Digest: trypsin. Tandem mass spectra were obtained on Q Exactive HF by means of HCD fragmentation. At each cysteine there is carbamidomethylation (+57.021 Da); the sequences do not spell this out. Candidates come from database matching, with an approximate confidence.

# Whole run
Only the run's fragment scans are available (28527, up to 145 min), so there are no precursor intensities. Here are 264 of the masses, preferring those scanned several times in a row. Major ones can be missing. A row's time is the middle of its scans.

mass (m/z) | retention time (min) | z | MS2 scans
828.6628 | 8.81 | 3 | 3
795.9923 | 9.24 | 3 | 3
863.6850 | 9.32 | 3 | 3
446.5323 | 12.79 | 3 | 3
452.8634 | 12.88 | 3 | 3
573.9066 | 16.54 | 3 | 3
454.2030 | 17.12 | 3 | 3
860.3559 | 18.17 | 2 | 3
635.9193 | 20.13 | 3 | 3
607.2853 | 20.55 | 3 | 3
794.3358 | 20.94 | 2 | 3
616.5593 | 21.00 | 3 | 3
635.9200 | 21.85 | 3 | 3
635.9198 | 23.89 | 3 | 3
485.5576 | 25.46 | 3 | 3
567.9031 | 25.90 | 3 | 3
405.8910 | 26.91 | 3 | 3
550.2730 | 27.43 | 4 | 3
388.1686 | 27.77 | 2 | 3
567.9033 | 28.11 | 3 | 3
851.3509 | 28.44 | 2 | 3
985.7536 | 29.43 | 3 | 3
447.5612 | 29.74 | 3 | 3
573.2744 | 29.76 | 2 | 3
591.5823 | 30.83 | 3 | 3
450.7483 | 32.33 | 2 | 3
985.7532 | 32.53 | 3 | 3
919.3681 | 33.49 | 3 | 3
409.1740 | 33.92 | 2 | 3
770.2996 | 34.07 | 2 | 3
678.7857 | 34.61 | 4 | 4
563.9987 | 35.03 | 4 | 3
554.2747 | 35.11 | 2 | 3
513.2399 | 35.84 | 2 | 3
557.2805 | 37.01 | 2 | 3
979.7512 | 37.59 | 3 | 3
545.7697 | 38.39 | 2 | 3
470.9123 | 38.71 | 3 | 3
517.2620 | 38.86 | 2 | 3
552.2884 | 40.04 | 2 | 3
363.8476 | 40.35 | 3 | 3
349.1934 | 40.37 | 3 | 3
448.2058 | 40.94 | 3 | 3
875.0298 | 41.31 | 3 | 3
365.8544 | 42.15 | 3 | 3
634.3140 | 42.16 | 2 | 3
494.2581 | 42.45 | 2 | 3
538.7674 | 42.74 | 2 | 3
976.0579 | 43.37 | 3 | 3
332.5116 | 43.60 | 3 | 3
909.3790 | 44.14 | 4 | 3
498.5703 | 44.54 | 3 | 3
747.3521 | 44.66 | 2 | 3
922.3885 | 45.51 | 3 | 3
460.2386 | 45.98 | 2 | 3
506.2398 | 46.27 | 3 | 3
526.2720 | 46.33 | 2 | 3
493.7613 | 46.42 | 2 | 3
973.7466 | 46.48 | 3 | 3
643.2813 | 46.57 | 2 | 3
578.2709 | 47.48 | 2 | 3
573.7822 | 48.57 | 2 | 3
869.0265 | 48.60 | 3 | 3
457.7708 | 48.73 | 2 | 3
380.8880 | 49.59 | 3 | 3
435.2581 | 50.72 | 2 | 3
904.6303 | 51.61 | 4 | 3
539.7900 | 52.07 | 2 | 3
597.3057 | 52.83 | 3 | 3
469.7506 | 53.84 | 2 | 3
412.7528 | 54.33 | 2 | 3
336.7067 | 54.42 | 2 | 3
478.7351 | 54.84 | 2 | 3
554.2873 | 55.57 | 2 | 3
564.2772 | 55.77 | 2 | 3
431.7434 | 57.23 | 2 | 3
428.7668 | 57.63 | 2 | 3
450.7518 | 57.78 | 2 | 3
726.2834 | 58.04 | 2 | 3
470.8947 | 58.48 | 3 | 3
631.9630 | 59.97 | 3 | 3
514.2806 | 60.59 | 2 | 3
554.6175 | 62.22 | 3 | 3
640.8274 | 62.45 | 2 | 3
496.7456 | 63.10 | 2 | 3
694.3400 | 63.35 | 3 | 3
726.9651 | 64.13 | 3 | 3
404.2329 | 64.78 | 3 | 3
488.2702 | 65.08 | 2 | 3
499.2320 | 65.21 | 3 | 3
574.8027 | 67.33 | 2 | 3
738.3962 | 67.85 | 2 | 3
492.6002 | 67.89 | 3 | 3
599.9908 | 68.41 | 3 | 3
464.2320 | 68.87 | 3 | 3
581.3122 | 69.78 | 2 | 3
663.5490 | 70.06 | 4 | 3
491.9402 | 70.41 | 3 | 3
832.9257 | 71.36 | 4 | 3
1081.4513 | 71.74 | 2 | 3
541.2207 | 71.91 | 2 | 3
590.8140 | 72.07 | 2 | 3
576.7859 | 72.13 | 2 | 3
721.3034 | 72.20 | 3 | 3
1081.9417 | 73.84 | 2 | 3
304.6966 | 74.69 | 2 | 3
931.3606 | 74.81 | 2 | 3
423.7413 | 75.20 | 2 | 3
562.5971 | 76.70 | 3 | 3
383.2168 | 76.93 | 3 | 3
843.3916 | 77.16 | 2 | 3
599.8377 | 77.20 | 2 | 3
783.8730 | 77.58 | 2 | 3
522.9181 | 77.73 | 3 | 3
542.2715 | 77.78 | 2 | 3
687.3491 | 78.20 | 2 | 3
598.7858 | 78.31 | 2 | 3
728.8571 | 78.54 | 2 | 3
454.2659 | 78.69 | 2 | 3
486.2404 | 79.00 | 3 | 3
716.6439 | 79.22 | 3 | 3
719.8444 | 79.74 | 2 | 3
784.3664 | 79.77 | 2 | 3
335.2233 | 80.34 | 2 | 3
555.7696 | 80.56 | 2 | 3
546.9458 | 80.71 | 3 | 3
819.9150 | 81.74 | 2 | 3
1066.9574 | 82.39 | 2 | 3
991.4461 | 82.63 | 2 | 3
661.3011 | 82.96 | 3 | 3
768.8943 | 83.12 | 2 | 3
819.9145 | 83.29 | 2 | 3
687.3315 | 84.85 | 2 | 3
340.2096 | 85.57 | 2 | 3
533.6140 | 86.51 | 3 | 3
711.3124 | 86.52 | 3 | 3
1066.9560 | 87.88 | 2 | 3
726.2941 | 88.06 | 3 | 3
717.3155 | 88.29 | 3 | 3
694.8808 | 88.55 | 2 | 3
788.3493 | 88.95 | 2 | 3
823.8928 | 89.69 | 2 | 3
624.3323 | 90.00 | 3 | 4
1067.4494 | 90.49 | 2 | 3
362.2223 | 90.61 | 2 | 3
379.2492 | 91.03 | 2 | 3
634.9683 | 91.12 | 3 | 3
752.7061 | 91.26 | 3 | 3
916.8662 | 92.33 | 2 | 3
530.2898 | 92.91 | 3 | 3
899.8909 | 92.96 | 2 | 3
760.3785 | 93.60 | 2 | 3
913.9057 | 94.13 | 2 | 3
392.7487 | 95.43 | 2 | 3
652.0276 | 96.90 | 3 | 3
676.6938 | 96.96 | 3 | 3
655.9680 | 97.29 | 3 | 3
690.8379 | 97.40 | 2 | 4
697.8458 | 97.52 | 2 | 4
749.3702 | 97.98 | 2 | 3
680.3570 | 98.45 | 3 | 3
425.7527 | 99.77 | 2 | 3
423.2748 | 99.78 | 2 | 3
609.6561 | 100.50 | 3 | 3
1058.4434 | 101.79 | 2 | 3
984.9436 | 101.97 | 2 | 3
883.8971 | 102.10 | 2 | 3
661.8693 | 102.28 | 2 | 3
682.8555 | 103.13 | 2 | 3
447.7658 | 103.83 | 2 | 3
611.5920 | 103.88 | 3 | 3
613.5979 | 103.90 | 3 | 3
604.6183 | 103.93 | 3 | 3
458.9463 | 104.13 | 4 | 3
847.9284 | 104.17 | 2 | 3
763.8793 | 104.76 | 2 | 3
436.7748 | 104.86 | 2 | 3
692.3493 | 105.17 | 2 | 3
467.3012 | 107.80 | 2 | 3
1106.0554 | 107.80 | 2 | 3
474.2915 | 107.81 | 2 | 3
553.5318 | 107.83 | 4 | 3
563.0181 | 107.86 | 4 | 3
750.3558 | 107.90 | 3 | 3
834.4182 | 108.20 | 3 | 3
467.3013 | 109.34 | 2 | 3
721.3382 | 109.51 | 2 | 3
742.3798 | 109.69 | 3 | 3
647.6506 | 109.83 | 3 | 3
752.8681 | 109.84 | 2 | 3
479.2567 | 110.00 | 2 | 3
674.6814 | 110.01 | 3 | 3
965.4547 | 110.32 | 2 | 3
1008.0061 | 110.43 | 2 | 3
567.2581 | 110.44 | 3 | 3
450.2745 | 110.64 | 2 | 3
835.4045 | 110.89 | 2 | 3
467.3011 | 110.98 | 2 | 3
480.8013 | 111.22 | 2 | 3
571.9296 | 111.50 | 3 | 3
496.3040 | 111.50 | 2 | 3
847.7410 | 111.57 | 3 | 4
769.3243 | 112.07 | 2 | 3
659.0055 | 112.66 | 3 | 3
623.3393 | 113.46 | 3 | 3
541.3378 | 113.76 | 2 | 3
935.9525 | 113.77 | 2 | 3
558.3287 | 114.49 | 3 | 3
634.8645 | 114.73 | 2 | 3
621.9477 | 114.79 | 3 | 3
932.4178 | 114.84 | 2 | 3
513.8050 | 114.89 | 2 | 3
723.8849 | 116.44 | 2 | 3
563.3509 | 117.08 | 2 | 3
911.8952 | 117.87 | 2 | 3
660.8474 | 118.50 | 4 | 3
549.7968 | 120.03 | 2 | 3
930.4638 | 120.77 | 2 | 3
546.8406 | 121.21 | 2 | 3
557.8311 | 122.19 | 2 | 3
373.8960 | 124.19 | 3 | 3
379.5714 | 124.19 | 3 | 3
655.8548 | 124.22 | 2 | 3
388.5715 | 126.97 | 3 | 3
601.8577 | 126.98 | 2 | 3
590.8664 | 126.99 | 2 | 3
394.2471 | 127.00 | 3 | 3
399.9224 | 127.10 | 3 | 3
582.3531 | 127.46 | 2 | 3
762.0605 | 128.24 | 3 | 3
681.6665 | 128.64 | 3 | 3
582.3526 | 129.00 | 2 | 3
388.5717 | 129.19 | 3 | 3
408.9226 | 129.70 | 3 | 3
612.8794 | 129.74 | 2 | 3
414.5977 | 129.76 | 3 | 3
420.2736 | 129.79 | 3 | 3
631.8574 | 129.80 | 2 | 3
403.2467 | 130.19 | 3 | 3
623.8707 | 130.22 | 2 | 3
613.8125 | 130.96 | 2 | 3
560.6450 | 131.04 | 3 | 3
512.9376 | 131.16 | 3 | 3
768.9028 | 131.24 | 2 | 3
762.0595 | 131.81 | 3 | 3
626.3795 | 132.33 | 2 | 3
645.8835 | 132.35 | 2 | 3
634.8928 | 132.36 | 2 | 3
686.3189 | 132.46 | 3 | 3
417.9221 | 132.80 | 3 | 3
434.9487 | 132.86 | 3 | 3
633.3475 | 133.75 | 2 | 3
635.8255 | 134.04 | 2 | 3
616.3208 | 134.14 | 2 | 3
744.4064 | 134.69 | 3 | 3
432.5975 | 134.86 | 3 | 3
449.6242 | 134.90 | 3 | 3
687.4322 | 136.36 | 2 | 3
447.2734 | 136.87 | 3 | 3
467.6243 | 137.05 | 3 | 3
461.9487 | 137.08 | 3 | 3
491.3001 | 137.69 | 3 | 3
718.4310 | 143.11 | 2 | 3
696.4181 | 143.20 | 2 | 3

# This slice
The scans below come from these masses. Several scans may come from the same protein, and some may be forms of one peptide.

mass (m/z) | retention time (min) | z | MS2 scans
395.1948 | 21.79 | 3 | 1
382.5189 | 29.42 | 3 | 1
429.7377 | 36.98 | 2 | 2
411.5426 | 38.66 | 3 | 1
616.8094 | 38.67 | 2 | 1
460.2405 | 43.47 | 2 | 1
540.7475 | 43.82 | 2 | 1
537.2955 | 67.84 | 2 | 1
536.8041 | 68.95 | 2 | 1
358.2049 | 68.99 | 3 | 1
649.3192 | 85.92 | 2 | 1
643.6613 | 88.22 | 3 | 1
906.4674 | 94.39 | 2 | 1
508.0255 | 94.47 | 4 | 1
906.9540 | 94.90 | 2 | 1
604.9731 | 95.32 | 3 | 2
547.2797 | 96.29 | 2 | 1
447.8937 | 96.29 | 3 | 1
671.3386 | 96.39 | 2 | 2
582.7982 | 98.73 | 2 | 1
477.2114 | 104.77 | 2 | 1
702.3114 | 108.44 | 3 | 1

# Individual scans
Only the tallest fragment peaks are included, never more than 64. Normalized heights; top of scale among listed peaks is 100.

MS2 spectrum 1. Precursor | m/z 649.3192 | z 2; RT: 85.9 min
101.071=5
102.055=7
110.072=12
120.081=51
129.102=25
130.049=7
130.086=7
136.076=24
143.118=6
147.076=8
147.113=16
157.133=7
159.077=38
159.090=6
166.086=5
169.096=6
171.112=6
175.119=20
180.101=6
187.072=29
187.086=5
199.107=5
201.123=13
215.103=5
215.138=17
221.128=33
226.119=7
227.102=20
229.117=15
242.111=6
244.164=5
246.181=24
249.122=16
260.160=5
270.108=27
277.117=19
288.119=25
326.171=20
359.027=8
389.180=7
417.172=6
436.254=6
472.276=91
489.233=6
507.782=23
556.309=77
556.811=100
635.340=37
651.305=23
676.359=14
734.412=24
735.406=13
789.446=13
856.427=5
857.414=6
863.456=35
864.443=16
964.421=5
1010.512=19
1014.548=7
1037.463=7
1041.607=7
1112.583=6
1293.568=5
Assigned peaks: imm. E (102.055), imm. F (120.081), y1-H2O (129.102), y1-NH3 (130.086), imm. Y (136.076), y1 (147.113), a2 (159.077), b2 (187.072), int(PE-CO) (199.107), int(EV-CO) (201.123), int(TF-CO) (221.128), int(PE) (227.102), int(EV) (229.117), y2 (246.181), int(TF) (249.122), b3-H2O (270.108), int(FE) (277.117), b3 (288.119), int(PEV) (326.171), b4-H2O (417.172), y4 (472.276), int(EVYP) (489.233), y5 (635.340), y6 (734.412), y7 (863.456), y8 (1010.512)
Proposed peptides: {"DATFEVYPEVK": 0.99}

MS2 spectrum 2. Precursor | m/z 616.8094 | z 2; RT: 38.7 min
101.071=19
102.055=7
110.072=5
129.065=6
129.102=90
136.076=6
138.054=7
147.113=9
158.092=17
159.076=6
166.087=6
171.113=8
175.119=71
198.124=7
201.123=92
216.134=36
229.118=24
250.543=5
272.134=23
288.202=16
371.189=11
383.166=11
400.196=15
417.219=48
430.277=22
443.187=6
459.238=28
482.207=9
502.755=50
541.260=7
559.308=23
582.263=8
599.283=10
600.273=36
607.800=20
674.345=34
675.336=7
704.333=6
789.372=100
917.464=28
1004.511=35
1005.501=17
Assigned peaks: imm. E (102.055), y1-NH3 (158.092), y1 (175.119), int(SK-H2O) (198.124), a2 (201.123), int(SK) (216.134), b2 (229.118), y2 (288.202), y4 (430.277), y8 2+ (459.238), y9 2+ (502.755), b5-H2O (541.260), parent-H2O 2+ (607.800), y6 (674.345), y7 (789.372), y8 (917.464), y9 (1004.511)
Proposed peptides: {"DLSKDDEAALR": 0.99}

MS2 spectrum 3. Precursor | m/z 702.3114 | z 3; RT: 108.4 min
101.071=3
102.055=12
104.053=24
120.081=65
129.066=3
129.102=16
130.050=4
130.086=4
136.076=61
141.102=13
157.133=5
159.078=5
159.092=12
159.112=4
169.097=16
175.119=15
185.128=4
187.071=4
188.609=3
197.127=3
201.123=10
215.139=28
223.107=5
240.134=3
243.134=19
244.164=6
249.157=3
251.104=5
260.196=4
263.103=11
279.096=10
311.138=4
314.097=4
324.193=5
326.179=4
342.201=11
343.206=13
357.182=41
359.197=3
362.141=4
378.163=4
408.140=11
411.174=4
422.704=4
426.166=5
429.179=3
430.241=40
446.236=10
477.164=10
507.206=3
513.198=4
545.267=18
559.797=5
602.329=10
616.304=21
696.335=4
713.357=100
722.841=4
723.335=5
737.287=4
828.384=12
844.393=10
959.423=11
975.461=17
Assigned peaks: a1 (102.055), imm. M (104.053), imm. F (120.081), imm. Y (136.076), int(PA-CO) (141.102), int(AD-CO) (159.078), int(PA) (169.097), y1 (175.119), int(AD) (187.071), a2 (215.139), int(SY-CO) (223.107), b2 (243.134), int(SY) (251.104), int(FD) (263.103), int(YD) (279.096), int(YF) (311.138), b3-H2O (324.193), y3-NH3 (326.179), b3 (342.201), y3 (343.206), y7 2+ (357.182), int(VYD) (378.163), int(YDE) (408.140), y8 2+ (422.704), int(YFD) (426.166), y4 (430.241), int(VYDE) (507.206), int(SYFD) (513.198), y5 (545.267), y6 (616.304), y7-NH3 (696.335), y7 (713.357), y8 (844.393), y9 (959.423)
Proposed peptides: {"EIVYDESYFDMPADSPAR": 0.99}

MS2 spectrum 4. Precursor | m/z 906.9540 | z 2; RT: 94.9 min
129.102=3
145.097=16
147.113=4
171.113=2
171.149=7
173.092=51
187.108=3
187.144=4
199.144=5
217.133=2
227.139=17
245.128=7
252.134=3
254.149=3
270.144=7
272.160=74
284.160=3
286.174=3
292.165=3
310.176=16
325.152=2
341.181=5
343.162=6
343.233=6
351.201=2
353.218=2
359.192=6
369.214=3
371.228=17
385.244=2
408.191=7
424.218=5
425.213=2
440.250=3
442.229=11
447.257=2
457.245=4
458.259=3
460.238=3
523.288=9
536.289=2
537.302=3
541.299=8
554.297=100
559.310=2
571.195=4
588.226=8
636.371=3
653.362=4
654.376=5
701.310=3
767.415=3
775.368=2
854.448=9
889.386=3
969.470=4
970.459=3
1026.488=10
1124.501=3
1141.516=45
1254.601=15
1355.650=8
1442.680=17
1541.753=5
Assigned peaks: y1-H2O (129.102), a2 (145.097), y1 (147.113), int(AV) (171.113), int(VV-CO) (171.149), b2 (173.092), int(VS) (187.108), int(VV) (199.144), int(PF-CO) (217.133), int(PF) (245.128), b3-H2O (254.149), b3 (272.160), int(VVS) (286.174), y2-H2O (292.165), y2 (310.176), a4 (343.233), b4-H2O (353.218), b4 (371.228), int(PFY) (408.191), b5-H2O (440.250), y3 (457.245), b5 (458.259), y4-H2O (536.289), b6-H2O (541.299), y4 (554.297), b6 (559.310), y5 (653.362), b7-H2O (654.376), y6 (767.415), y7 (854.448), y8 (969.470), y9 (1026.488), y10 (1141.516), y11 (1254.601), y12 (1355.650), y13 (1442.680), y14 (1541.753)
Proposed peptides: {"TAVVSTIN(deam)GDSNVPFYK": 0.99}

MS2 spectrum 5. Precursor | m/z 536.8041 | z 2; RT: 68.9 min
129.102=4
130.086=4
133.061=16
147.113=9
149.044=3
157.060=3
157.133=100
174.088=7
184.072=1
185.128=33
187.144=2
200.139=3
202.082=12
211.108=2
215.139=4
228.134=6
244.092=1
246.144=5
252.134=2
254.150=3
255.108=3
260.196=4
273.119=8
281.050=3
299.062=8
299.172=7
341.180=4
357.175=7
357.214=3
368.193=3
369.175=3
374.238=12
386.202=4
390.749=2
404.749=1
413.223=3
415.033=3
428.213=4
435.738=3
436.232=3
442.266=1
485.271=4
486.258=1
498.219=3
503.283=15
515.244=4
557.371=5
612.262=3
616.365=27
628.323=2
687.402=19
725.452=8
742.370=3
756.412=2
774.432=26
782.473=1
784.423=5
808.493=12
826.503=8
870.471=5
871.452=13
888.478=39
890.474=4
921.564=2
Assigned peaks: y1-H2O (129.102), y1-NH3 (130.086), y1 (147.113), a2 (157.133), int(NS-CO) (174.088), int(NS-H2O) (184.072), b2 (185.128), int(LN-CO) (200.139), int(NS) (202.082), int(LN) (228.134), int(EN) (244.092), int(NSA-H2O) (255.108), y2 (260.196), int(NSA) (273.119), b3 (299.172), int(LEN) (357.175), y3-NH3 (357.214), b4-H2O (368.193), b4-NH3 (369.175), y3 (374.238), b4 (386.202), int(ALEN) (428.213), y8-H2O 2+ (435.738), y8-NH3 2+ (436.232), y4-H2O (485.271), y4-NH3 (486.258), y4 (503.283), y5 (616.365), y6 (687.402), y7 (774.432), y8-H2O (870.471), y8-NH3 (871.452), y8 (888.478)
Proposed peptides: {"ALNSALENIK": 0.99}

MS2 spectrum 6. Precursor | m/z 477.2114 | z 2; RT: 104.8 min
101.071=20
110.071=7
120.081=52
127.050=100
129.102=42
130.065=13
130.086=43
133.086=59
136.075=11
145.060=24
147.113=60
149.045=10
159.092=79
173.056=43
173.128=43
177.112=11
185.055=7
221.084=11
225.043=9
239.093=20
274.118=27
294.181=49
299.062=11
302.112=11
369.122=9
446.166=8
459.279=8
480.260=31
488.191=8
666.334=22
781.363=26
Assigned peaks: imm. F (120.081), y1-H2O (129.102), y1-NH3 (130.086), a2 (145.060), y1 (147.113), imm. W (159.092), b2 (173.056), int(DW-CO) (274.118), y2 (294.181), int(DW) (302.112), y3 (480.260), int(DWW) (488.191), y4 (666.334), y5 (781.363)
Proposed peptides: {"GDDWWFK": 0.99}

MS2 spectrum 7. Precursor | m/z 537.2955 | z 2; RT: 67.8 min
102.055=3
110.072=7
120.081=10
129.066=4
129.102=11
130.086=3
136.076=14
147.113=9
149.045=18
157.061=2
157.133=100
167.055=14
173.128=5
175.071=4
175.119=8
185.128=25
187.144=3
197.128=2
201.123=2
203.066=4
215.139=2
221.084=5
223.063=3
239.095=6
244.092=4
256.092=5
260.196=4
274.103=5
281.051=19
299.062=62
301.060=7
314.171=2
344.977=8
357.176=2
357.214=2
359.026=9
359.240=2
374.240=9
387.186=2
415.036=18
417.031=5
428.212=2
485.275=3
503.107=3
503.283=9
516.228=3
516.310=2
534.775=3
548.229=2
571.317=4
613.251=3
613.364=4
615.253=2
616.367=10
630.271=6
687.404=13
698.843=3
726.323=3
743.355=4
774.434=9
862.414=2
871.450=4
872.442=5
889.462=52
Relative to scan 5, this peptide measures about 0.98 Da heavier. Recurring here: scan 5's b2, y1, y2, y3, y4, y5, y6 and y7. Moved by the same mass: scan 5's b4 to 387.186, y8 to 889.462.
Assigned peaks: imm. E (102.055), y1-H2O (129.102), y1-NH3 (130.086), y1 (147.113), a2 (157.133), int(N(deam)S-CO) (175.071), b2 (185.128), int(N(deam)S) (203.066), int(EN) (244.092), int(N(deam)SA-H2O) (256.092), y2 (260.196), int(N(deam)SA) (274.103), int(ALE) (314.171), int(LEN) (357.176), y3-NH3 (357.214), y3 (374.240), b4 (387.186), int(ALEN) (428.212), y4-H2O (485.275), y4 (503.283), y5 (616.367), y6 (687.404), y7 (774.434), y8-H2O (871.450), y8-NH3 (872.442), y8 (889.462)
Proposed peptides: {"ALN(deam)SALENIK": 0.99}

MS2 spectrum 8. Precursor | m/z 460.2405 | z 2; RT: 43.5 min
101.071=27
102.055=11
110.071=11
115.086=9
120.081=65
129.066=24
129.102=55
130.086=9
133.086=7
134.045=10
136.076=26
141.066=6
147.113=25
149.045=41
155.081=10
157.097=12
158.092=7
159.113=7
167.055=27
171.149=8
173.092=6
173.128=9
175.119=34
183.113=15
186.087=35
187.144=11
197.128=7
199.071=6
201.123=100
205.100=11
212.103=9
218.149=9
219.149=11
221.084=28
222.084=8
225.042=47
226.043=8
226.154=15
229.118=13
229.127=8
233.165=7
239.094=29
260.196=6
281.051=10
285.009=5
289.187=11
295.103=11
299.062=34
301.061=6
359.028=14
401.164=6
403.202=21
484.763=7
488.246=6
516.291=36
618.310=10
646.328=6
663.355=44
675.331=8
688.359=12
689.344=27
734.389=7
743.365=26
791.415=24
Assigned peaks: a2 (101.071), imm. F (120.081), b2 (129.066), a3 (158.092), y1 (175.119), b3 (186.087), y3 (403.202), y4 (516.291), y5-NH3 (646.328), y5 (663.355), y6 (734.389), y7 (791.415)
Proposed peptides: {"GAGAFLNNR": 0.99}

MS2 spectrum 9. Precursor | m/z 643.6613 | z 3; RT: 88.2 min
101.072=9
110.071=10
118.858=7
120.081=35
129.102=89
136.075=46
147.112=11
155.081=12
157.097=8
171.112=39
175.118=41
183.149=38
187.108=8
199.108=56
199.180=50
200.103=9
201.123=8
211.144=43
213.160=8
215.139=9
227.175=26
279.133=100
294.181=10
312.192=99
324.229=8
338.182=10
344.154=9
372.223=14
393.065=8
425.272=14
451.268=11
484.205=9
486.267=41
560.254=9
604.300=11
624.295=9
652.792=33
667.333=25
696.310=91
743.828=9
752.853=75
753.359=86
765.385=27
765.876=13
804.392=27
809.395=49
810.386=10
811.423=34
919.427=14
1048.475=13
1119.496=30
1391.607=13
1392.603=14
Assigned peaks: imm. Q (101.072), imm. H (110.071), imm. Y (136.075), a2 (171.112), y1 (175.118), int(PL-CO) (183.149), b2 (199.108), int(LI-CO) (199.180), int(QA) (200.103), int(IS) (201.123), int(PL) (211.144), int(LI) (227.175), b3-H2O (294.181), b3 (312.192), int(PLI) (324.229), y2 (338.182), int(SGQA) (344.154), b4 (425.272), y3 (451.268), y9 2+ (560.254), y10 2+ (624.295), y11 2+ (652.792), y5 (667.333), y12 2+ (696.310), y13 2+ (752.853), y13 2+ 13C (753.359), y6 (804.392), y14 2+ (809.395), y7 (919.427), y8 (1048.475), y9 (1119.496), y12 (1391.607), y12 13C (1392.603)
Proposed peptides: {"TPLIISGQAEDHTDLYR": 0.99}

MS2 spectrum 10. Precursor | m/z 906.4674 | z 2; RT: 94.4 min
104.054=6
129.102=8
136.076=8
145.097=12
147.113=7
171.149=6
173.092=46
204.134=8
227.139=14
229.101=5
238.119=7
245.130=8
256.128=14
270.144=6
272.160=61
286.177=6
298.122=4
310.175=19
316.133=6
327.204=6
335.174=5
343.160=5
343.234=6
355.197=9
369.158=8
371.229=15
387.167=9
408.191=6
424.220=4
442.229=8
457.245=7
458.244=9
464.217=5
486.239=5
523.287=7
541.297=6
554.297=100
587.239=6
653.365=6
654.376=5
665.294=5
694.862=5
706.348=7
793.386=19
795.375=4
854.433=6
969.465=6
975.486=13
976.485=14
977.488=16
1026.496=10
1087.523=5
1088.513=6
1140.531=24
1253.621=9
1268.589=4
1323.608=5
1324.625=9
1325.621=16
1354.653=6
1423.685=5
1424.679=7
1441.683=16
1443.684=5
Against scan 4, the neutral mass is about 0.97 Da lighter. Shared peaks include scan 4's y1, y2, y3, y4, y5, y7, y8 and y9. Moved by the same mass: that scan's y10 to 1140.531, y11 to 1253.621, y12 to 1354.653, y13 to 1441.683.
Assigned peaks: y1-H2O (129.102), imm. Y (136.076), a2 (145.097), y1 (147.113), b2 (173.092), int(PF) (245.130), b3 (272.160), int(VVS) (286.177), y2 (310.175), a4 (343.234), b4 (371.229), int(PFY) (408.191), y3 (457.245), b6-H2O (541.297), y4 (554.297), y5 (653.365), b7-H2O (654.376), y7 (854.433), y8 (969.465), y9 (1026.496), y10 (1140.531), y11 (1253.621), y12 (1354.653), y13-H2O (1423.685), y13-NH3 (1424.679), y13 (1441.683)
Proposed peptides: {"TAVVSTINGDSNVPFYK": 0.90}
Probable second peptide in the scan: MPSAVGYQPTLAEEMGK/2 at m/z 904.93, with y2 (204.134), b2 (229.101), b3 (316.133), y3 (335.174), b4 (387.167), y4 (464.217), b5 (486.239), y9 (975.486)

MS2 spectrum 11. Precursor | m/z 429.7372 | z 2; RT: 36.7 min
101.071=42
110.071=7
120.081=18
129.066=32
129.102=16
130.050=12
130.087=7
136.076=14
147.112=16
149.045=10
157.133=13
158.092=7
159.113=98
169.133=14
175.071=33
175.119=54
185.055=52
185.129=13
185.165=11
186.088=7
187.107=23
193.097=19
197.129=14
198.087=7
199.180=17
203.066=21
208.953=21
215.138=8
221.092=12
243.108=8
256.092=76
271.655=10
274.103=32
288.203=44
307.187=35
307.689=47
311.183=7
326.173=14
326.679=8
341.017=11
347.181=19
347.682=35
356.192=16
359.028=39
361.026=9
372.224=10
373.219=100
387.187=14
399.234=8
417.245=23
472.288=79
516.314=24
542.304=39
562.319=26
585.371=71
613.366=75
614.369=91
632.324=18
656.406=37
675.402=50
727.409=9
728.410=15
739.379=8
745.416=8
Assigned peaks: y1-NH3 (158.092), a2 (175.071), y1 (175.119), b2-H2O (185.055), b2 (203.066), b3-H2O (256.092), b3 (274.103), y3-NH3 (356.192), y7 2+ (372.224), y3 (373.219), b4 (387.187), y4 (472.288), y5 (585.371), y6 (656.406)
Proposed peptides: {"DSALVPTR": 0.99}

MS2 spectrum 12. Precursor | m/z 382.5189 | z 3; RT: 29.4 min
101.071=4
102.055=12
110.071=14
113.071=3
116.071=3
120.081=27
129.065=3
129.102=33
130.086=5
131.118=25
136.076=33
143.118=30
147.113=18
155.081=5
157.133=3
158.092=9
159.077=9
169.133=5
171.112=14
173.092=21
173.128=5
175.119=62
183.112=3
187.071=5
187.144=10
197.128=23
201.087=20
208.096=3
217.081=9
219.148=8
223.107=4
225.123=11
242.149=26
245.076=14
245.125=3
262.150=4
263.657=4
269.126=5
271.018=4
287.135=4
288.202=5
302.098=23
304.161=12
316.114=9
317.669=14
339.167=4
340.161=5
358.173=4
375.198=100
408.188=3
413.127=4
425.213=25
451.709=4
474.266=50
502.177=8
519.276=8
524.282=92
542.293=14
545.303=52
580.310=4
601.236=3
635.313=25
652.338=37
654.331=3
Assigned peaks: imm. E (102.055), y1-NH3 (158.092), a2 (173.092), y1 (175.119), b2 (201.087), int(AVA) (242.149), y2-NH3 (287.135), int(DEG) (302.098), y2 (304.161), b3 (316.114), y3-NH3 (358.173), y3 (375.198), y4 (474.266), b5 (502.177), y5 (545.303)
Proposed peptides: {"AEDEGVAVAER": 0.99}

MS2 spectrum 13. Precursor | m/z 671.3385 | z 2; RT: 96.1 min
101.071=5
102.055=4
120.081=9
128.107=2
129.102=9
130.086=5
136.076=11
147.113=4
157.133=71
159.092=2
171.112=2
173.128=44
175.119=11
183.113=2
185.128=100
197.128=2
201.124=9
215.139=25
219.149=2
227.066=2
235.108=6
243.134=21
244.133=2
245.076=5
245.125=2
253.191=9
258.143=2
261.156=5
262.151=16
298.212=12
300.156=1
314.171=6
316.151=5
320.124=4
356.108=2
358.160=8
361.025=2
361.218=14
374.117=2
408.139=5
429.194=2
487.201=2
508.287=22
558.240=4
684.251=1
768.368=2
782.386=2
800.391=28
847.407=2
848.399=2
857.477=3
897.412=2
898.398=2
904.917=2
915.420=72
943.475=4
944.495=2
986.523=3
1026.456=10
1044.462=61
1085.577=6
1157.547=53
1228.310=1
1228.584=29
Assigned peaks: imm. E (102.055), imm. F (120.081), imm. Y (136.076), a2 (157.133), y1 (175.119), b2 (185.128), int(LE-CO) (215.139), int(ED-H2O) (227.066), int(LE) (243.134), int(ED) (245.076), y2-NH3 (245.125), y2 (262.151), b3 (298.212), int(ALE) (314.171), int(EDE-H2O) (356.108), int(LED) (358.160), y3 (361.218), int(EDE) (374.117), int(DEY) (408.139), int(LEDE) (487.201), y4 (508.287), y6-H2O (782.386), y6 (800.391), y7-H2O (897.412), y7-NH3 (898.398), y7 (915.420), y8-H2O (1026.456), y8 (1044.462), y9 (1157.547), y10 (1228.584)
Proposed peptides: {"IALEDEYFVSR": 0.99}

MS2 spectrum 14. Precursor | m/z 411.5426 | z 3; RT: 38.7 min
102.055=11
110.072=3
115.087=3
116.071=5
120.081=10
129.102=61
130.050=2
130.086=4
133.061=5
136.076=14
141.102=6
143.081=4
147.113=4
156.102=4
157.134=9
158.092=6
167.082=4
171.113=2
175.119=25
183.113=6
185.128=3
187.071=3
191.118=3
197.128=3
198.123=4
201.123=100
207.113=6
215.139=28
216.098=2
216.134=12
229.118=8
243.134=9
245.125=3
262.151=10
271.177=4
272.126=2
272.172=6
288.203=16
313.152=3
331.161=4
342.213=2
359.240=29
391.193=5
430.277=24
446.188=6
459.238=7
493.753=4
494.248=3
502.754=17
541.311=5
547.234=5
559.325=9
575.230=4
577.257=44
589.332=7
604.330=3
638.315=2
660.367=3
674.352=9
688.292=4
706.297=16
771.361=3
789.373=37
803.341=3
The same neutral mass as scan 2, at another charge and at about the same time. Recurring here: scan 2's b2, y1, y2, y4, y6, y7, y8 2+ and y9 2+.
Assigned peaks: imm. E (102.055), int(AA-CO) (115.087), int(AA) (143.081), int(AL-CO) (157.134), y1-NH3 (158.092), y1 (175.119), int(AL) (185.128), int(SK-H2O) (198.123), a2 (201.123), int(SK) (216.134), b2 (229.118), y2-NH3 (271.177), int(EAA) (272.126), y2 (288.203), int(SKD-H2O) (313.152), int(SKD) (331.161), y3-NH3 (342.213), y3 (359.240), y4 (430.277), int(SKDD) (446.188), y8 2+ (459.238), y9-H2O 2+ (493.753), y9 2+ (502.754), y5-H2O (541.311), y5 (559.325), y6 (674.352), y7-H2O (771.361), y7 (789.373), b7 (803.341)
Proposed peptides: {"DLSKDDEAALR": 0.99}

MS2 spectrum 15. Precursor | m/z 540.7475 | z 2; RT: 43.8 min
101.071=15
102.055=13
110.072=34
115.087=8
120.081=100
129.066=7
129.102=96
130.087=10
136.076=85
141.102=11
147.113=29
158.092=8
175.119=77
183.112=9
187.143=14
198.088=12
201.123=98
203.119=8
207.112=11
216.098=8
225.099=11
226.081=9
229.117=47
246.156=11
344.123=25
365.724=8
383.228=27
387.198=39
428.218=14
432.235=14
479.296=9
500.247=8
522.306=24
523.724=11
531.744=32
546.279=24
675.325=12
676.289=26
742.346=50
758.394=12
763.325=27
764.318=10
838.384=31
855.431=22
Assigned peaks: a1 (101.071), imm. E (102.055), imm. Y (136.076), y1-NH3 (158.092), y1 (175.119), b2-H2O (225.099), b2-NH3 (226.081), y2 (246.156), y3 (432.235), parent-H2O 2+ (531.744), y4 (546.279), y5 (675.325), y6 (838.384)
Proposed peptides: {"QNYENWAR": 0.99}

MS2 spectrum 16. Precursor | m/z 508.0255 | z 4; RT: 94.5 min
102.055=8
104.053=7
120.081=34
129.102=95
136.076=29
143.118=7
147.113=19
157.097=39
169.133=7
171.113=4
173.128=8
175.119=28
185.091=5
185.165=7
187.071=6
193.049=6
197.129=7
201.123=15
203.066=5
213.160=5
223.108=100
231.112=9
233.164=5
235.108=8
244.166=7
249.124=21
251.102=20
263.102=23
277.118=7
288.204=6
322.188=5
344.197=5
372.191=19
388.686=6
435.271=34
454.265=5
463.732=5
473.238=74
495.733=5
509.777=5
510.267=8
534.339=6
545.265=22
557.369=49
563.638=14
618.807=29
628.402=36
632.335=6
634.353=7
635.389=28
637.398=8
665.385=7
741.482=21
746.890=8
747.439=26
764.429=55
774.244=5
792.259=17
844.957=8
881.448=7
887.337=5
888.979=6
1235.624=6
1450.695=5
Assigned peaks: imm. E (102.055), imm. M (104.053), imm. F (120.081), a2 (129.102), b2 (157.097), y1 (175.119), y2 (322.188), y3 (435.271), int(PVKE) (454.265), y4 (534.339), y14 3+ (563.638), a7 (637.398), b7 (665.385), y12 2+ (746.890), y14 2+ (844.957), y7 (881.448), y10 (1235.624)
Proposed peptides: {"GVPSPVKEPEKTDMVIFR": 0.99}

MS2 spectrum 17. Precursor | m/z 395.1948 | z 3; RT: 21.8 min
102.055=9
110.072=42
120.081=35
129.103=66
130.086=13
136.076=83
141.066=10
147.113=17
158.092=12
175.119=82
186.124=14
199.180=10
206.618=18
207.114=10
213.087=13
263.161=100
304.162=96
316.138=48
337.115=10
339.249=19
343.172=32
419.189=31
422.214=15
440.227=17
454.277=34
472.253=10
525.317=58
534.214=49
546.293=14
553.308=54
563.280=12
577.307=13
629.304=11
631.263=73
Assigned peaks: imm. E (102.055), y1-NH3 (158.092), y1 (175.119), int(PD) (213.087), y2 (304.162), y5 2+ (316.138), b3 (343.172), y3 (419.189), b4-H2O (422.214), b4 (440.227), a5 (525.317), y4 (534.214), b5 (553.308), y5 (631.263)
Proposed peptides: {"ADRPIPDDER": 0.99}

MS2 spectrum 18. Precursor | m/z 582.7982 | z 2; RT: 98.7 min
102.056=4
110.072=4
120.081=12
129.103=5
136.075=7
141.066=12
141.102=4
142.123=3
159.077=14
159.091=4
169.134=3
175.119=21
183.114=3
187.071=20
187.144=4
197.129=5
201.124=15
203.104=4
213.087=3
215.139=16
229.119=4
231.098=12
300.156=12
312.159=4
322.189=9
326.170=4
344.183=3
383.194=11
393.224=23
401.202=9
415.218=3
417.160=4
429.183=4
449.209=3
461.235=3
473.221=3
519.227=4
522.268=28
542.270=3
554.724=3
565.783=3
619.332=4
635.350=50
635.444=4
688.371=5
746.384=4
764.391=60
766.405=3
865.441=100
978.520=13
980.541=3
Assigned peaks: imm. E (102.056), imm. F (120.081), a2 (159.077), y1 (175.119), b2 (187.071), int(IT-CO) (187.144), int(IT-H2O) (197.129), int(DI-CO) (201.124), int(TE-CO) (203.104), int(TE-H2O) (213.087), int(IT) (215.139), int(DI) (229.119), int(TE) (231.098), b3 (300.156), y2 (322.189), int(ITE-H2O) (326.170), int(ITE) (344.183), b4-H2O (383.194), y3 (393.224), b4 (401.202), int(TELE) (473.221), y4 (522.268), y5 (635.350), y6-H2O (746.384), y6 (764.391), y7 (865.441), y8 (978.520)
Proposed peptides: {"ADITELEAFR": 0.99}

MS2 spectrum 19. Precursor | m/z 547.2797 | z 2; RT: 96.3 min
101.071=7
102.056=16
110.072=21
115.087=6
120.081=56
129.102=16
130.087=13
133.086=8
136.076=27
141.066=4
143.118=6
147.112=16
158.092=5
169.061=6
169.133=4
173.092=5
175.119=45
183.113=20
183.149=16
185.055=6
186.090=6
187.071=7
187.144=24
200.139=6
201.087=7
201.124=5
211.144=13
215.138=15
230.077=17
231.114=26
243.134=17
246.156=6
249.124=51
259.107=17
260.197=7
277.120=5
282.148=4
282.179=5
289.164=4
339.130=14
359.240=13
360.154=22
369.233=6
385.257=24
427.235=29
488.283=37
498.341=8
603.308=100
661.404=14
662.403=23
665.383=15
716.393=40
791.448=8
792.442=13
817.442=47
Assigned peaks: a1 (102.056), imm. F (120.081), y1-NH3 (158.092), y1 (175.119), int(TI-CO) (187.144), int(TI) (215.138), int(EL) (243.134), y2 (246.156), a2 (249.124), b2-H2O (259.107), b2 (277.120), y3 (359.240), b3-H2O (360.154), y4 (488.283), y5 (603.308), y6 (716.393), y7 (817.442)
Proposed peptides: {"EFTIDELAR": 0.99}

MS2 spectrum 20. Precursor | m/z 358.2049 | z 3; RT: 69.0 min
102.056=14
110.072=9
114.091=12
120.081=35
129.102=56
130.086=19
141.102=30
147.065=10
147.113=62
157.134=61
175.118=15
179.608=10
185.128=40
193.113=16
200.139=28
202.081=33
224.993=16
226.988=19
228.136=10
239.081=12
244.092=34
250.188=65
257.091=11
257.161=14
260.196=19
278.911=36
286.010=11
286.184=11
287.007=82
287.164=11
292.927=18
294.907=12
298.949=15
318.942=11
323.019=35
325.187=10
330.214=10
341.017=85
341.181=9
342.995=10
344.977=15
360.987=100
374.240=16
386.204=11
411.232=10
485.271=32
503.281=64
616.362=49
The same neutral mass as scan 5, at another charge and at about the same time. Recurring here: that scan's b2, b4, y1, y2, y3, y4 and y5.
Assigned peaks: imm. E (102.056), y1-H2O (129.102), y1-NH3 (130.086), y1 (147.113), a2 (157.134), b2 (185.128), y2 (260.196), y3 (374.240), b4 (386.204), y4-H2O (485.271), y4 (503.281), y5 (616.362)
Proposed peptides: {"ALNSALENIK": 0.99}

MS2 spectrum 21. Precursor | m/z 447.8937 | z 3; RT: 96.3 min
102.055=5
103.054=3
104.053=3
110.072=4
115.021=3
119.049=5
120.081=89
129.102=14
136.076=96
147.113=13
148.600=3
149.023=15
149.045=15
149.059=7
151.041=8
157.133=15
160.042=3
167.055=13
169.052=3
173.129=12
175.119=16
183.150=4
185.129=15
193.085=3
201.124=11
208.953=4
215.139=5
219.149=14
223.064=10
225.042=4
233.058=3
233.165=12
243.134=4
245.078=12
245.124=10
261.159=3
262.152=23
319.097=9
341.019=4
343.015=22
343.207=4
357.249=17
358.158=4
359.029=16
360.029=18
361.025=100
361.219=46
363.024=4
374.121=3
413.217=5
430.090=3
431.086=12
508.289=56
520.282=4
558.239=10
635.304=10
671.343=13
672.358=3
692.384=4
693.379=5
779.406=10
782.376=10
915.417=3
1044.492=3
The same neutral mass as scan 13, in a different charge state and at about the same time. Recurring here: that scan's b2, y1, y2, y3, y4 and y7.
Assigned peaks: imm. E (102.055), imm. F (120.081), imm. Y (136.076), a2 (157.133), y1 (175.119), b2 (185.129), int(LE-CO) (215.139), int(LE) (243.134), int(ED) (245.078), y2-NH3 (245.124), y2 (262.152), y3-H2O (343.207), int(LED) (358.158), y3 (361.219), int(EDE) (374.121), y4 (508.289), y5 (671.343), y6-H2O (782.376), y7 (915.417)
Proposed peptides: {"IALEDEYFVSR": 0.99}

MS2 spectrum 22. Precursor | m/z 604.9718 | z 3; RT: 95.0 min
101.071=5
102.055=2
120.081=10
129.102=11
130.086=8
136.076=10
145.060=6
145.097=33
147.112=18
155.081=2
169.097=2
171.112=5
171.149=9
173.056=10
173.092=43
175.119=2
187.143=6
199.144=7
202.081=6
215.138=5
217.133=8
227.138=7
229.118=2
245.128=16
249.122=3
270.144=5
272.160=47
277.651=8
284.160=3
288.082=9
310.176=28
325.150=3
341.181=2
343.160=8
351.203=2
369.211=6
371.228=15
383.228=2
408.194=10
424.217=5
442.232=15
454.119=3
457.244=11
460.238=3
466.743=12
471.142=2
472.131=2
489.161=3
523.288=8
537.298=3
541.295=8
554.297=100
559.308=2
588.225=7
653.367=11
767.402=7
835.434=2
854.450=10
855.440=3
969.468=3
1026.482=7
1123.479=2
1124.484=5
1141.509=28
Same neutral mass as scan 4, at another charge and at about the same time. Recurring here: scan 4's y2, y3, y4, y5, y6, y8, y9 and y10.
Assigned peaks: imm. F (120.081), y1-H2O (129.102), y1-NH3 (130.086), imm. Y (136.076), int(N(deam)G-CO) (145.060), a2 (145.097), y1 (147.112), b2-H2O (155.081), int(AV) (171.112), int(VV-CO) (171.149), int(N(deam)G) (173.056), b2 (173.092), int(TI-CO) (187.143), int(VV) (199.144), int(SN) (202.081), int(TI) (215.138), int(PF-CO) (217.133), int(IN(deam)) (229.118), int(PF) (245.128), b3 (272.160), y4 2+ (277.651), int(N(deam)GD) (288.082), y2 (310.176), b4 (371.228), int(PFY) (408.194), y3 (457.244), b6-H2O (541.295), y4 (554.297), b6 (559.308), y5 (653.367), y6 (767.402), y8 (969.468), y9 (1026.482), y10-NH3 (1124.484), y10 (1141.509)
Proposed peptides: {"TAVVSTIN(deam)GDSNVPFYK": 0.90}

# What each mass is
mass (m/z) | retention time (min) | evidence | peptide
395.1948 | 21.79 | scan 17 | ADRPIPDDER
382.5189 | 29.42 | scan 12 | AEDEGVAVAER
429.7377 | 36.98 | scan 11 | DSALVPTR
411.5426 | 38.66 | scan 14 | DLSKDDEAALR
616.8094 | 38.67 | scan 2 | DLSKDDEAALR
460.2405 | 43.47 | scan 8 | GAGAFLNNR
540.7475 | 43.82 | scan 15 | QNYENWAR
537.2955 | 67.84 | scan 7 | ALN(deam)SALENIK
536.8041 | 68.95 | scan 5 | ALNSALENIK
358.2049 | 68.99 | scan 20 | ALNSALENIK
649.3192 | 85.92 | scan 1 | DATFEVYPEVK
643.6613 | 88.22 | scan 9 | TPLIISGQAEDHTDLYR
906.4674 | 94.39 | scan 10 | TAVVSTINGDSNVPFYK
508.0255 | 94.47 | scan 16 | GVPSPVKEPEKTDMVIFR
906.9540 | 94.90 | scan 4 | TAVVSTIN(deam)GDSNVPFYK
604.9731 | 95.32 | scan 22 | TAVVSTIN(deam)GDSNVPFYK
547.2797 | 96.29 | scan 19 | EFTIDELAR
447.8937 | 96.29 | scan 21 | IALEDEYFVSR
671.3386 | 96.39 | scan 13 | IALEDEYFVSR
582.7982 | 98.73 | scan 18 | ADITELEAFR
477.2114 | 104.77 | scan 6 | GDDWWFK
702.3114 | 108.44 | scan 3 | EIVYDESYFDMPADSPAR